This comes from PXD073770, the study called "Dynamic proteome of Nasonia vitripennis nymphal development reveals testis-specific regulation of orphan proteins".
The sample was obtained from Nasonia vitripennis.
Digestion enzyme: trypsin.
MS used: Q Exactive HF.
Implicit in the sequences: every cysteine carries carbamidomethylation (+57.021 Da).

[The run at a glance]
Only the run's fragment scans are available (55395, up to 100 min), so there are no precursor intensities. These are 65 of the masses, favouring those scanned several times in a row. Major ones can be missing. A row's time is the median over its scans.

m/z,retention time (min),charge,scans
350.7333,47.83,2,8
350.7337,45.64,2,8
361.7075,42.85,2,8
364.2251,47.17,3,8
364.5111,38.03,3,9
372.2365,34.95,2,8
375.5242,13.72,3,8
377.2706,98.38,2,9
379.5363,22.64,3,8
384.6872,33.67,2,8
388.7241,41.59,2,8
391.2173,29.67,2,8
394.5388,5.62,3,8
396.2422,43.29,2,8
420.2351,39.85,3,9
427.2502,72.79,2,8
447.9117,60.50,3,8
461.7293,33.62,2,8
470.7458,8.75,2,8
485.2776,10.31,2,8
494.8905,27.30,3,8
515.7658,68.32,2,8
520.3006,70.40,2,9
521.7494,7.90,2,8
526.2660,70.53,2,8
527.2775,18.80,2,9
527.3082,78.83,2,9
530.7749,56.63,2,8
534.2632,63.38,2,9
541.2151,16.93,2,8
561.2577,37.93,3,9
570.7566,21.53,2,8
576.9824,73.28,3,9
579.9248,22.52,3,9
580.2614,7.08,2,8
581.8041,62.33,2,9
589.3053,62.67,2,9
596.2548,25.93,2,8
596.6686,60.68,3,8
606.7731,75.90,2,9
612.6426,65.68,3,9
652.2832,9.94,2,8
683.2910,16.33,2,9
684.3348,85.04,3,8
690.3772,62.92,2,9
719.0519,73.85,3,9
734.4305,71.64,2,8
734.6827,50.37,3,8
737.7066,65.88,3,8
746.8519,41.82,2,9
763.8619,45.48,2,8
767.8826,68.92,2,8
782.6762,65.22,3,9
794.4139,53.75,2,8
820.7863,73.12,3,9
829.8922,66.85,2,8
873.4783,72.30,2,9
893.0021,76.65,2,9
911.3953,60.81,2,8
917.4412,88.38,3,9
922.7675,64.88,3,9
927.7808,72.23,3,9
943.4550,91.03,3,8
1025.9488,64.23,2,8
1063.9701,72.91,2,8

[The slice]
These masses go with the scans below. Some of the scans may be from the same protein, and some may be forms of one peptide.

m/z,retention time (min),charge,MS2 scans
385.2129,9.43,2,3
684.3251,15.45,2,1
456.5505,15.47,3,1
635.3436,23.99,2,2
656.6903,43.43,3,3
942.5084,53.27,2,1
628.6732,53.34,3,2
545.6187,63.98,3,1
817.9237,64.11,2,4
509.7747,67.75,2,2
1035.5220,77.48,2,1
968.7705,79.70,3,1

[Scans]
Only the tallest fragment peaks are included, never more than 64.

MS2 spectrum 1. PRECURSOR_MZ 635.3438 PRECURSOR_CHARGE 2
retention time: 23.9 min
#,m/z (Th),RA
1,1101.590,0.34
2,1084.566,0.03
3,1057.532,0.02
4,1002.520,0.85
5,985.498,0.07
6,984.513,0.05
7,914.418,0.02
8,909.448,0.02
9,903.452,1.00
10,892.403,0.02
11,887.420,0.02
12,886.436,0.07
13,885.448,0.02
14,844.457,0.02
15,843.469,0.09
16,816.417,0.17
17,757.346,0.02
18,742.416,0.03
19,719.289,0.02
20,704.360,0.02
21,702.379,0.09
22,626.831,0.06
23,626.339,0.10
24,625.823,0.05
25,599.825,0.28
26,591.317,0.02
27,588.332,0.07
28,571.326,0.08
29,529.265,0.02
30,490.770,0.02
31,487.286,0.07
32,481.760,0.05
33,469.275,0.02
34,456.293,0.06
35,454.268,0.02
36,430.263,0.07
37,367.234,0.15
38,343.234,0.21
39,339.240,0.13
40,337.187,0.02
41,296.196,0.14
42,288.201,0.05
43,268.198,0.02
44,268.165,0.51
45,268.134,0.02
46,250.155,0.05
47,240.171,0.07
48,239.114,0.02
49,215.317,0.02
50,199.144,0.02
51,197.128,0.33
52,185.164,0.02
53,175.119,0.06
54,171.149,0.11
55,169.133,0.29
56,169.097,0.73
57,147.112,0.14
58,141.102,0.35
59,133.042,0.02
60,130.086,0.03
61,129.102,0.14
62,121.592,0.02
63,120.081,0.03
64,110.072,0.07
Shortlist: {"APVVSNNTGSPVK": "very high, 99%"}
Source protein: Adenylyl cyclase-associated protein (A0A7M7QVC2)
What each peak is:
147.112,y_1
343.234,y_3
430.263,y_4
487.286,y_5
588.332,y_6
702.379,y_7
816.417,y_8
903.452,y_9
1002.520,y_10
1101.590,y_11
599.825,y_12(2+)
169.097,b_2
268.165,b_3
367.234,b_4
454.268,b_5
129.102,y_1-H2O
130.086,y_1-NH3
469.275,y_5-H2O
885.448,y_9-H2O
886.436,y_9-NH3
984.513,y_10-H2O
985.498,y_10-NH3
1084.566,y_11-NH3
591.317,y_12-NH3(2+)
250.155,b_3-H2O
909.448,b_10-H2O
141.102,a_2
240.171,a_3
339.240,a_4
626.339,p-H2O(2+)
626.831,p-NH3(2+)
169.133,internal PV-CO
171.149,internal VV-CO
197.128,internal PV
199.144,internal VV
296.196,internal PVV

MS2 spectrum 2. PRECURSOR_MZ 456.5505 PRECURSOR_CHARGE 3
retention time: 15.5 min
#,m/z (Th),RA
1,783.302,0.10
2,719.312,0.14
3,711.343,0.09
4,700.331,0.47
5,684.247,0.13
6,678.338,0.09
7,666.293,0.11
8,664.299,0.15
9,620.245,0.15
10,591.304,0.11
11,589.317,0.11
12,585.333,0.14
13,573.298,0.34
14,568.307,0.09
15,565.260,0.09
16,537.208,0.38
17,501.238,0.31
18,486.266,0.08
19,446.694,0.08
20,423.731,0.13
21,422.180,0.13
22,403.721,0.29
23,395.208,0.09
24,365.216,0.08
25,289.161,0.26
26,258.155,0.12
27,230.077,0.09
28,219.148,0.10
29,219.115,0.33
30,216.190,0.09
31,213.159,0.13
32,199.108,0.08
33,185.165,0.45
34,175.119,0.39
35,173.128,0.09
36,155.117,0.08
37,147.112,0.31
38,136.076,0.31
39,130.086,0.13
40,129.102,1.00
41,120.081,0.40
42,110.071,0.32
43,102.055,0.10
Shortlist: {"GKVNSVVM[Oxidation]DSCR": "very high, 98%"}
Source protein: Adenylyl cyclase-associated protein (A0A7M7QVC2)
What each peak is:
175.119,y_1
422.180,y_3
537.208,y_4
684.247,y_5
783.302,y_6
486.266,b_5
585.333,b_6
620.245,y_5-CH4SO
719.312,y_6-CH4SO
568.307,b_6-NH3

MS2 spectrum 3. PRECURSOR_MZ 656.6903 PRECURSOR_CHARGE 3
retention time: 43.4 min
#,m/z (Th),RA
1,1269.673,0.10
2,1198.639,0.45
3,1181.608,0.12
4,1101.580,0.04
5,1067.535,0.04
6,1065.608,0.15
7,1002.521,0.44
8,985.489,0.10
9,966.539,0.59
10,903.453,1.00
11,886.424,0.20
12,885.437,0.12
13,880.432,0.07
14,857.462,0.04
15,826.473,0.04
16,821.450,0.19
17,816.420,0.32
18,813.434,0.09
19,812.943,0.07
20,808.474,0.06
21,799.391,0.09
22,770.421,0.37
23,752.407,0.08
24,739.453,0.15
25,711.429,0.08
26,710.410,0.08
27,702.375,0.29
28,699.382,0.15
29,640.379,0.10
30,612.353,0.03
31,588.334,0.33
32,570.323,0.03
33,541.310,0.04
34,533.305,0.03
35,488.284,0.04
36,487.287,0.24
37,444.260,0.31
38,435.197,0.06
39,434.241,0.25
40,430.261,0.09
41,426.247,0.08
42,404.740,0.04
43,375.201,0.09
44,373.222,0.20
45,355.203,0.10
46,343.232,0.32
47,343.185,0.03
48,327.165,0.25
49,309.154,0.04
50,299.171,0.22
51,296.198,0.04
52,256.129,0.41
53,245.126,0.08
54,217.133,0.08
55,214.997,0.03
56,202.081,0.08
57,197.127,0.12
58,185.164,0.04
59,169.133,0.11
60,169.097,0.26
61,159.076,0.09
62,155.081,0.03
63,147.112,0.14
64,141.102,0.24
Relative to scan 1, the neutral mass is about 698.38 Da heavier. The peaks in common include that scan's y_4, y_5, y_6, y_7, y_8, y_9, y_10 and y_11. Moved by the same mass: that scan's b_3 to 966.539 (b_10 here), b_4 to 1065.608 (b_11 here).
Shortlist: {"TGPAPFKAPVVSNNTGSPVK": "very high, 99%"}
Source protein: Adenylyl cyclase-associated protein (A0A7M7QVC2)
What each peak is:
147.112,y_1
343.232,y_3
430.261,y_4
487.287,y_5
588.334,y_6
702.375,y_7
816.420,y_8
903.453,y_9
1002.521,y_10
1101.580,y_11
1198.639,y_12
1269.673,y_13
821.450,y_16(2+)
159.076,b_2
256.129,b_3
327.165,b_4
699.382,b_7
770.421,b_8
434.241,b_9(2+)
966.539,b_10
1065.608,b_11
533.305,b_11(2+)
570.323,y_6-H2O
799.391,y_8-NH3
885.437,y_9-H2O
886.424,y_9-NH3
985.489,y_10-NH3
1181.608,y_12-NH3
812.943,y_16-NH3(2+)
309.154,b_4-H2O
752.407,b_8-H2O
299.171,a_4
141.102,internal PA-CO
155.081,internal GP
169.097,internal PA
169.133,internal PV-CO
197.127,internal PV
202.081,internal SN
217.133,internal PF-CO
245.126,internal PF
296.198,internal PVV
373.222,internal PFK
444.260,internal APFK
541.310,internal PAPFK
612.353,internal PAPFKA
640.379,internal PFKAPV

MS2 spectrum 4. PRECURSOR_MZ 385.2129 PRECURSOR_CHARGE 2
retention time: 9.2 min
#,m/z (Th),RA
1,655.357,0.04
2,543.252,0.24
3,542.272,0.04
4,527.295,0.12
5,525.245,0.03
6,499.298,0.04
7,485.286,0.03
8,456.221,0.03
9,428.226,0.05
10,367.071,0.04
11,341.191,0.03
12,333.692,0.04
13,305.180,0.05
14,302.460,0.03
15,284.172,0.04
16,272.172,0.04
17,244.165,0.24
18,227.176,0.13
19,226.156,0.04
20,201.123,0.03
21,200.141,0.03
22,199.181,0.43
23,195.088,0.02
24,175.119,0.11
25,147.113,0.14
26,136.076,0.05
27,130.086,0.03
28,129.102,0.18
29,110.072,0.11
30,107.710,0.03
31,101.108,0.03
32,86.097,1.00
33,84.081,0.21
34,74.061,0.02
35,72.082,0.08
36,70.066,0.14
Shortlist: not identified

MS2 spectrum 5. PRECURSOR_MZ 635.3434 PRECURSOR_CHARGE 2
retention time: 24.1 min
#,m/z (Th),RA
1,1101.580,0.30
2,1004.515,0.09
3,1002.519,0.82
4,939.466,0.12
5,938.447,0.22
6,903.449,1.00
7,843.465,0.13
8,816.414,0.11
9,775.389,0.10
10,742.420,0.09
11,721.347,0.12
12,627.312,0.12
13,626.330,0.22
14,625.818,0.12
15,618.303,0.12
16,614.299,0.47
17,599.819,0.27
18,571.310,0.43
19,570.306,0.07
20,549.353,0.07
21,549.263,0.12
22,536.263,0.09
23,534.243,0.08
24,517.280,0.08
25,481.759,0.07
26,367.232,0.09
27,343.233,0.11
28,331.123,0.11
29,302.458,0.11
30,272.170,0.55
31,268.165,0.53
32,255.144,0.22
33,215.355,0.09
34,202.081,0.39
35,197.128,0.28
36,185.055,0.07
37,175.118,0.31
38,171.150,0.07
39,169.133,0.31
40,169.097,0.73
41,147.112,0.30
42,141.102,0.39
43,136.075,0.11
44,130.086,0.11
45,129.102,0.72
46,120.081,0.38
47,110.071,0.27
The same precursor as scan 1 and at about the same time. Shared peaks include scan 1's b_4, y_1, y_3, y_8, y_9, y_10, y_11 and y_12(2+).
Shortlist: {"APVVSNNTGSPVK": "very high, 99%"}
Source protein: Adenylyl cyclase-associated protein (A0A7M7QVC2)
What each peak is:
147.112,y_1
343.233,y_3
816.414,y_8
903.449,y_9
1002.519,y_10
1101.580,y_11
599.819,y_12(2+)
169.097,b_2
268.165,b_3
367.232,b_4
129.102,y_1-H2O
130.086,y_1-NH3
571.310,y_6-NH3
141.102,a_2
626.330,p-H2O(2+)
169.133,internal PV-CO
197.128,internal PV
202.081,internal SN

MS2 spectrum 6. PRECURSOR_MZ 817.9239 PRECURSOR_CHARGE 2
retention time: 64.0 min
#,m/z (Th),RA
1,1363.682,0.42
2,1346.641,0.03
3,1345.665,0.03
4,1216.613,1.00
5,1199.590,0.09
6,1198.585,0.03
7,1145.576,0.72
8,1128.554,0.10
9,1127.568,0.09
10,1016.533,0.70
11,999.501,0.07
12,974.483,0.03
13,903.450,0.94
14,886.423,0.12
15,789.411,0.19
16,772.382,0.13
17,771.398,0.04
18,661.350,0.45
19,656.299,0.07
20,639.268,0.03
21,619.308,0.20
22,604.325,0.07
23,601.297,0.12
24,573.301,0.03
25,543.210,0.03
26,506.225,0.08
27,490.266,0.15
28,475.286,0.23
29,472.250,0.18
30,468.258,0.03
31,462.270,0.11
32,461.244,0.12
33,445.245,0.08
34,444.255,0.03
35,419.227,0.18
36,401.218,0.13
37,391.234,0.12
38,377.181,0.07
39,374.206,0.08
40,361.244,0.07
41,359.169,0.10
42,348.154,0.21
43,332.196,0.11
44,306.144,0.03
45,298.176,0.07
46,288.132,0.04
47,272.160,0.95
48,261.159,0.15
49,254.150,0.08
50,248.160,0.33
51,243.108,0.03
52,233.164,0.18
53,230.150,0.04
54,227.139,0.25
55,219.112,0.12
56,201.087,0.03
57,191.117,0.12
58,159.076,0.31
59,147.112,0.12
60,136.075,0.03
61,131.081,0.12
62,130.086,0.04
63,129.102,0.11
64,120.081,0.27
Shortlist: {"SALFAEINQGENITK": "very high, 99%"}
Source protein: Adenylyl cyclase-associated protein (A0A7M7QVC2)
What each peak is:
147.112,y_1
248.160,y_2
361.244,y_3
475.286,y_4
604.325,y_5
661.350,y_6
789.411,y_7
903.450,y_8
1016.533,y_9
1145.576,y_10
1216.613,y_11
1363.682,y_12
159.076,b_2
272.160,b_3
419.227,b_4
490.266,b_5
619.308,b_6
974.483,b_9
129.102,y_1-H2O
130.086,y_1-NH3
230.150,y_2-H2O
771.398,y_7-H2O
772.382,y_7-NH3
886.423,y_8-NH3
999.501,y_9-NH3
1127.568,y_10-H2O
1128.554,y_10-NH3
1199.590,y_11-NH3
1345.665,y_12-H2O
254.150,b_3-H2O
401.218,b_4-H2O
472.250,b_5-H2O
601.297,b_6-H2O
131.081,a_2
391.234,a_4
462.270,a_5
191.117,internal FA-CO
201.087,internal AE
219.112,internal FA
233.164,internal LF-CO
243.108,internal NQ
261.159,internal LF
332.196,internal ALF
348.154,internal FAE
120.081,Imm-F

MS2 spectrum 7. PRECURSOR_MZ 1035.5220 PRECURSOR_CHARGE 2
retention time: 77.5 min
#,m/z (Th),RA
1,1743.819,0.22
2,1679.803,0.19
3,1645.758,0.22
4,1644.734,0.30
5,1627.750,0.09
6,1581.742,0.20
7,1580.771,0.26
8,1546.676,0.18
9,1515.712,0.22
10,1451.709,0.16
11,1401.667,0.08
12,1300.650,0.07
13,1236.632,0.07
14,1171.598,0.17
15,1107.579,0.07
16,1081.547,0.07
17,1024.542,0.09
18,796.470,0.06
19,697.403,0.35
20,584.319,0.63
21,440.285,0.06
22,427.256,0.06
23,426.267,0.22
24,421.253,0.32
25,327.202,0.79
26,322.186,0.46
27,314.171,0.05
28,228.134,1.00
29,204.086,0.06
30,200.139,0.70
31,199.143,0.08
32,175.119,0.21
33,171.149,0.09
Shortlist: {"NIVVENTEM[Oxidation]NNVIYVFR": "very high, 99%"}
Source protein: Adenylyl cyclase-associated protein (A0A7M7QVC2)
What each peak is:
175.119,y_1
322.186,y_2
421.253,y_3
584.319,y_4
697.403,y_5
796.470,y_6
1024.542,y_8
1171.598,y_9
1300.650,y_10
1401.667,y_11
1515.712,y_12
1743.819,y_14
228.134,b_2
327.202,b_3
426.267,b_4
1236.632,y_10-CH4SO
1580.771,y_13-CH4SO
1627.750,y_13-NH3
200.139,a_2
171.149,internal VV-CO
199.143,internal VV
Likely interfering peptide: DVVLVTWDGENDTTSPPVK, charge 2, m/z 1036.52; its peaks: b_3 314.171, b_4 427.256, y_4 440.285, y_15 1645.758

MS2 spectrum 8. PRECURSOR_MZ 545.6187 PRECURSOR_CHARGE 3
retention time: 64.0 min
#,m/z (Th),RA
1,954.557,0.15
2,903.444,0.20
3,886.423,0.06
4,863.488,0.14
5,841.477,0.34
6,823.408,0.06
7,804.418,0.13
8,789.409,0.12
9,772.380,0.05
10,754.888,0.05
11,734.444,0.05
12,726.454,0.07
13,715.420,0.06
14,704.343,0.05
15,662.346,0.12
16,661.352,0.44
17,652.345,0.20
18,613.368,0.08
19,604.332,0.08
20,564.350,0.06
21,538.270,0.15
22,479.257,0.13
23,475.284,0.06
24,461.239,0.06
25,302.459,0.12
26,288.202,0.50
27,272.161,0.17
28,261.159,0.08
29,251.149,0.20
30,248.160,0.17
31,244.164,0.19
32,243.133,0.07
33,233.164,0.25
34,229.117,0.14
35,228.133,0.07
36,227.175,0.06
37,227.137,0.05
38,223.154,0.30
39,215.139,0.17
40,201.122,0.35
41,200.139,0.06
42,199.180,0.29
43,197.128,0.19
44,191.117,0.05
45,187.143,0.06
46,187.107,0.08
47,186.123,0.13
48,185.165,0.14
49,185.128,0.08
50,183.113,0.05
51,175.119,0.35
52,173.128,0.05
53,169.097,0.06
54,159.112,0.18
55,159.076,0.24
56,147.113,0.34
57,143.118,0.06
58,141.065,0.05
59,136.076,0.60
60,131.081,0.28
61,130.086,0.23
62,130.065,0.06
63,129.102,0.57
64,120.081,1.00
The same neutral mass as scan 6, at another charge and at about the same time. Recurring here: that scan's b_3, y_1, y_2, y_4, y_5, y_6, y_7 and y_8.
Shortlist: {"SALFAEINQGENITK": "very high, 99%"}
Source protein: Adenylyl cyclase-associated protein (A0A7M7QVC2)
What each peak is:
147.113,y_1
248.160,y_2
475.284,y_4
604.332,y_5
661.352,y_6
789.409,y_7
903.444,y_8
159.076,b_2
272.161,b_3
129.102,y_1-H2O
130.086,y_1-NH3
772.380,y_7-NH3
886.423,y_8-NH3
141.065,b_2-H2O
131.081,a_2
244.164,a_3
461.239,internal LFAE
120.081,Imm-F

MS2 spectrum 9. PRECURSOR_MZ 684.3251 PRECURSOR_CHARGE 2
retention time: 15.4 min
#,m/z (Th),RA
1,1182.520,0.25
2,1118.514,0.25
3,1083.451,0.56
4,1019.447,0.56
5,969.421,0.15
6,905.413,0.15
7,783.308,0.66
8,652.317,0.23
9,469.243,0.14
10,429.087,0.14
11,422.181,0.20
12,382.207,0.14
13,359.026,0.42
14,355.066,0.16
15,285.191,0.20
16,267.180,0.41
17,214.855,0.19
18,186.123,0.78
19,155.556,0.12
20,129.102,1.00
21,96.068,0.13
Shortlist: {"GKVNSVVM[Oxidation]DSCR": "high, 90%"}
Source protein: Adenylyl cyclase-associated protein (A0A7M7QVC2)
What each peak is:
422.181,y_3
783.308,y_6
1083.451,y_9
1182.520,y_10
186.123,b_2
285.191,b_3
905.413,y_8-CH4SO
1019.447,y_9-CH4SO
267.180,b_3-H2O
382.207,b_4-NH3
469.243,b_5-NH3

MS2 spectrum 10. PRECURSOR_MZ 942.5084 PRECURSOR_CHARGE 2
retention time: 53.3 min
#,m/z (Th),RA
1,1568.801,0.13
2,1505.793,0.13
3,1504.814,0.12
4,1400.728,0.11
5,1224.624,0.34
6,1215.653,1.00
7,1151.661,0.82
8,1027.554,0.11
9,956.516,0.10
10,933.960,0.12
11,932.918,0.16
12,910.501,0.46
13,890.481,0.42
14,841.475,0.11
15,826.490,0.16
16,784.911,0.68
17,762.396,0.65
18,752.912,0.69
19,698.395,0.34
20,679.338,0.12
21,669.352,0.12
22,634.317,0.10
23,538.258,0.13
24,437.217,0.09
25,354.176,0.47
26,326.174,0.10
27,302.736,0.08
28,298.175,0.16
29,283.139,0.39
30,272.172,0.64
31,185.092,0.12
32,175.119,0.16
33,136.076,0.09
Shortlist: {"TTLPANAPIDKPPVFM[Oxidation]R": "high, 90%"}
Source protein: Adenylyl cyclase-associated protein (A0A7M7QVC2)
What each peak is:
175.119,y_1
762.396,y_6
890.481,y_7
1215.653,y_10
1400.728,y_12
1568.801,y_14
784.911,y_14(2+)
841.475,y_15(2+)
669.352,b_7
698.395,y_6-CH4SO
826.490,y_7-CH4SO
1504.814,y_14-CH4SO
752.912,y_14-CH4SO(2+)
185.092,b_2-H2O
298.175,b_3-H2O
910.501,p-CH4SO(2+)
283.139,internal PAN
354.176,internal PANA

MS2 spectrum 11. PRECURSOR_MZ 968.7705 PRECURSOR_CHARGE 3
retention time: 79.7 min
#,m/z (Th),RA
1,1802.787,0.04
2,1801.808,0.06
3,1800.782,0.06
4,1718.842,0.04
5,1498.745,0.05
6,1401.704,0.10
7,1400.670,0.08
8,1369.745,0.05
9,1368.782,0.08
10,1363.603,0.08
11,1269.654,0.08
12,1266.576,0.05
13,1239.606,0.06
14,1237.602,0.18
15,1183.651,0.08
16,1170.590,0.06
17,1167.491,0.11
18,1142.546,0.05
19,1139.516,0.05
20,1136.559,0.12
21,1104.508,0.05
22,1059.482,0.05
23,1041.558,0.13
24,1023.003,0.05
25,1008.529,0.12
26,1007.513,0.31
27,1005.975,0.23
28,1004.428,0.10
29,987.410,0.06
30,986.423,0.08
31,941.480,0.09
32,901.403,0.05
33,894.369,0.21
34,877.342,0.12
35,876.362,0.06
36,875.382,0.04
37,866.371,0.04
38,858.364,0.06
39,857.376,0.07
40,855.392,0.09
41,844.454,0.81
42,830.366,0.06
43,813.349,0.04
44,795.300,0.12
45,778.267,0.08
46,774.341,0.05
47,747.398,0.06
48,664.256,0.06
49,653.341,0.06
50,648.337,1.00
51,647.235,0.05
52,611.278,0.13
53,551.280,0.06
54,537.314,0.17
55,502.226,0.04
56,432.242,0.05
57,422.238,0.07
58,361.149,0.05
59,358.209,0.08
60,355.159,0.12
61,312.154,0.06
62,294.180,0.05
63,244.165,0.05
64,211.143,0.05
Shortlist: {"SSEM[Oxidation]NVMVPIGNNDYTEYPVPEQFK": "very high, 98%"}
Source protein: Adenylyl cyclase-associated protein (A0A7M7QVC2)
What each peak is:
294.180,y_2
422.238,y_3
551.280,y_4
648.337,y_5
747.398,y_6
844.454,y_7
1007.513,y_8
1136.559,y_9
1237.602,y_10
1400.670,y_11
1800.782,y_15
1005.975,y_17(2+)
664.256,b_6
795.300,b_7
894.369,b_8
1104.508,b_10
647.235,b_6-NH3
778.267,b_7-NH3
830.366,b_8-CH4SO
876.362,b_8-H2O
877.342,b_8-NH3
866.371,a_8
211.143,internal PI
355.159,internal PEQ
502.226,internal PEQF
611.278,internal PIGNND

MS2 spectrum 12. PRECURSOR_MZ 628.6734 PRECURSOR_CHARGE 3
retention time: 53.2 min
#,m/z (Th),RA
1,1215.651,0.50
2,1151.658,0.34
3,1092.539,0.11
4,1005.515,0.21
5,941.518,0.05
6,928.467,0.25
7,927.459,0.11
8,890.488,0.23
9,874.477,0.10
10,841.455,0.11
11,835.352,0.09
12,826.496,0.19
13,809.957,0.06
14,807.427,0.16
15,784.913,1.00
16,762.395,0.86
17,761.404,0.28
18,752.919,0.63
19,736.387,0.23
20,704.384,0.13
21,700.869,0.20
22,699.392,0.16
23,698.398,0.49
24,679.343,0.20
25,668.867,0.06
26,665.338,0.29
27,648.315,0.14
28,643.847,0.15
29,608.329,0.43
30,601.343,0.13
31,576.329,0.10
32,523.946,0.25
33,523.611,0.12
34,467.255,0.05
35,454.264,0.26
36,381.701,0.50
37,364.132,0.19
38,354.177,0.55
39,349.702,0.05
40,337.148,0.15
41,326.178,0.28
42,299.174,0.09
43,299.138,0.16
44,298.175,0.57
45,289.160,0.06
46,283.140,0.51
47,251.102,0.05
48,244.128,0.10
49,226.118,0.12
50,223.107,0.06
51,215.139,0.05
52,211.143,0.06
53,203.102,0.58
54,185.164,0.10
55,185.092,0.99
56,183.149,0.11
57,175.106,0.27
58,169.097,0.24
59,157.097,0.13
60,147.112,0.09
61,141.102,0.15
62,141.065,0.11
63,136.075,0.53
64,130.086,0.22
Same neutral mass as scan 10, at another charge and at about the same time. The peaks in common include that scan's y_6, y_7, y_10 and y_14(2+).
Shortlist: {"TTLPANAPIDKPPVFM[Oxidation]R": "very high, 99%"}
Source protein: Adenylyl cyclase-associated protein (A0A7M7QVC2)
What each peak is:
665.338,y_5
762.395,y_6
381.701,y_6(2+)
890.488,y_7
1005.515,y_8
1215.651,y_10
608.329,y_10(2+)
643.847,y_11(2+)
700.869,y_12(2+)
736.387,y_13(2+)
784.913,y_14(2+)
523.611,y_14(3+)
841.455,y_15(2+)
203.102,b_2
601.343,y_5-CH4SO
648.315,y_5-NH3
698.398,y_6-CH4SO
349.702,y_6-CH4SO(2+)
941.518,y_8-CH4SO
1151.658,y_10-CH4SO
576.329,y_10-CH4SO(2+)
668.867,y_12-CH4SO(2+)
704.384,y_13-CH4SO(2+)
752.919,y_14-CH4SO(2+)
185.092,b_2-H2O
298.175,b_3-H2O
699.392,b_14-H2O(2+)
175.106,a_2
141.102,internal PA-CO
169.097,internal PA
183.149,internal LP-CO
211.143,internal LP
215.139,internal TL
244.128,internal DK
283.140,internal PAN
354.177,internal PANA
454.264,internal PIDK

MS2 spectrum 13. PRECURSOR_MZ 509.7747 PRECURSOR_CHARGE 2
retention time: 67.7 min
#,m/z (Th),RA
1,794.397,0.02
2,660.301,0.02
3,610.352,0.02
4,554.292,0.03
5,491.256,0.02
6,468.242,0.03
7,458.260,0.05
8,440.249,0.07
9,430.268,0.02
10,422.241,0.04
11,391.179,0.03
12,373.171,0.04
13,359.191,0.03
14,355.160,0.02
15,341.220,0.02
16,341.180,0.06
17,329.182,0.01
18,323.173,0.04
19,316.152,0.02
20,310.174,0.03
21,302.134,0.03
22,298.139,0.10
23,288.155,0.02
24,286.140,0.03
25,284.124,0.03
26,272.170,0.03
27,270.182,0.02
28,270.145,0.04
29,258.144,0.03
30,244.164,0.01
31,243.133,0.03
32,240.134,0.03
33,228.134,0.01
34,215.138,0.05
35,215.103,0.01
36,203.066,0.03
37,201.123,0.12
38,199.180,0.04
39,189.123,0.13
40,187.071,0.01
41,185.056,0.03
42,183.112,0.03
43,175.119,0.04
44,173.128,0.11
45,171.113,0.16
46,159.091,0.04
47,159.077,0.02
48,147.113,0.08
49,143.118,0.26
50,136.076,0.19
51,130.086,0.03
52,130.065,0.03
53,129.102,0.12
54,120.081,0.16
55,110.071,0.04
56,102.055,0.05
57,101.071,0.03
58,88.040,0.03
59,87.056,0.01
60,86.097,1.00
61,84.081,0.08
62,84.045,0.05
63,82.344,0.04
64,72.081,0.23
Shortlist: {"GLSTVAVDSLG": "very high, 99%"}
Source protein: Adenylyl cyclase-associated protein (A0A7M7QVC2)
What each peak is:
189.123,y_2
391.179,y_4
171.113,b_2
258.144,b_3
359.191,b_4
458.260,b_5
373.171,y_4-H2O
240.134,b_3-H2O
341.180,b_4-H2O
440.249,b_5-H2O
610.352,b_7-H2O
143.118,a_2
430.268,a_5
173.128,internal LS-CO
183.112,internal LS-H2O
185.056,internal DS-H2O
201.123,internal LS
203.066,internal DS
215.103,internal VD
270.145,internal STV-H2O
270.182,internal VAV
284.124,internal VDS-H2O
286.140,internal AVD
288.155,internal STV
298.139,internal DSL-H2O
302.134,internal VDS
316.152,internal DSL
72.081,Imm-V
86.097,Imm-L/I
88.040,Imm-D

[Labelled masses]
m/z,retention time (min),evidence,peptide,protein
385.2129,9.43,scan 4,not assigned,-
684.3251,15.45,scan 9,GKVNSVVM[Oxidation]DSCR,Adenylyl cyclase-associated protein (A0A7M7QVC2)
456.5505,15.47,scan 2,GKVNSVVM[Oxidation]DSCR,Adenylyl cyclase-associated protein (A0A7M7QVC2)
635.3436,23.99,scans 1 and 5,APVVSNNTGSPVK,Adenylyl cyclase-associated protein (A0A7M7QVC2)
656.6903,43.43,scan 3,TGPAPFKAPVVSNNTGSPVK,Adenylyl cyclase-associated protein (A0A7M7QVC2)
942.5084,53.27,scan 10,TTLPANAPIDKPPVFM[Oxidation]R,Adenylyl cyclase-associated protein (A0A7M7QVC2)
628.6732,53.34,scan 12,TTLPANAPIDKPPVFM[Oxidation]R,Adenylyl cyclase-associated protein (A0A7M7QVC2)
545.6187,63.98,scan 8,SALFAEINQGENITK,Adenylyl cyclase-associated protein (A0A7M7QVC2)
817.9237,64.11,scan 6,SALFAEINQGENITK,Adenylyl cyclase-associated protein (A0A7M7QVC2)
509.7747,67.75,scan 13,GLSTVAVDSLG,Adenylyl cyclase-associated protein (A0A7M7QVC2)
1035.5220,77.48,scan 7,NIVVENTEM[Oxidation]NNVIYVFR,Adenylyl cyclase-associated protein (A0A7M7QVC2)
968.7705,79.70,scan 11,SSEM[Oxidation]NVMVPIGNNDYTEYPVPEQFK,Adenylyl cyclase-associated protein (A0A7M7QVC2)

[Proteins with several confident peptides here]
- Scans 1, 2, 3, 5, 6, 7, 8, 9, 10, 11, 12 and 13: 8 peptides of Adenylyl cyclase-associated protein (A0A7M7QVC2). These scans cover residues 909-923, 942-978, 993-1009, 1019-1030, 1088-1112 and 1119-1129 of its 1129 residues.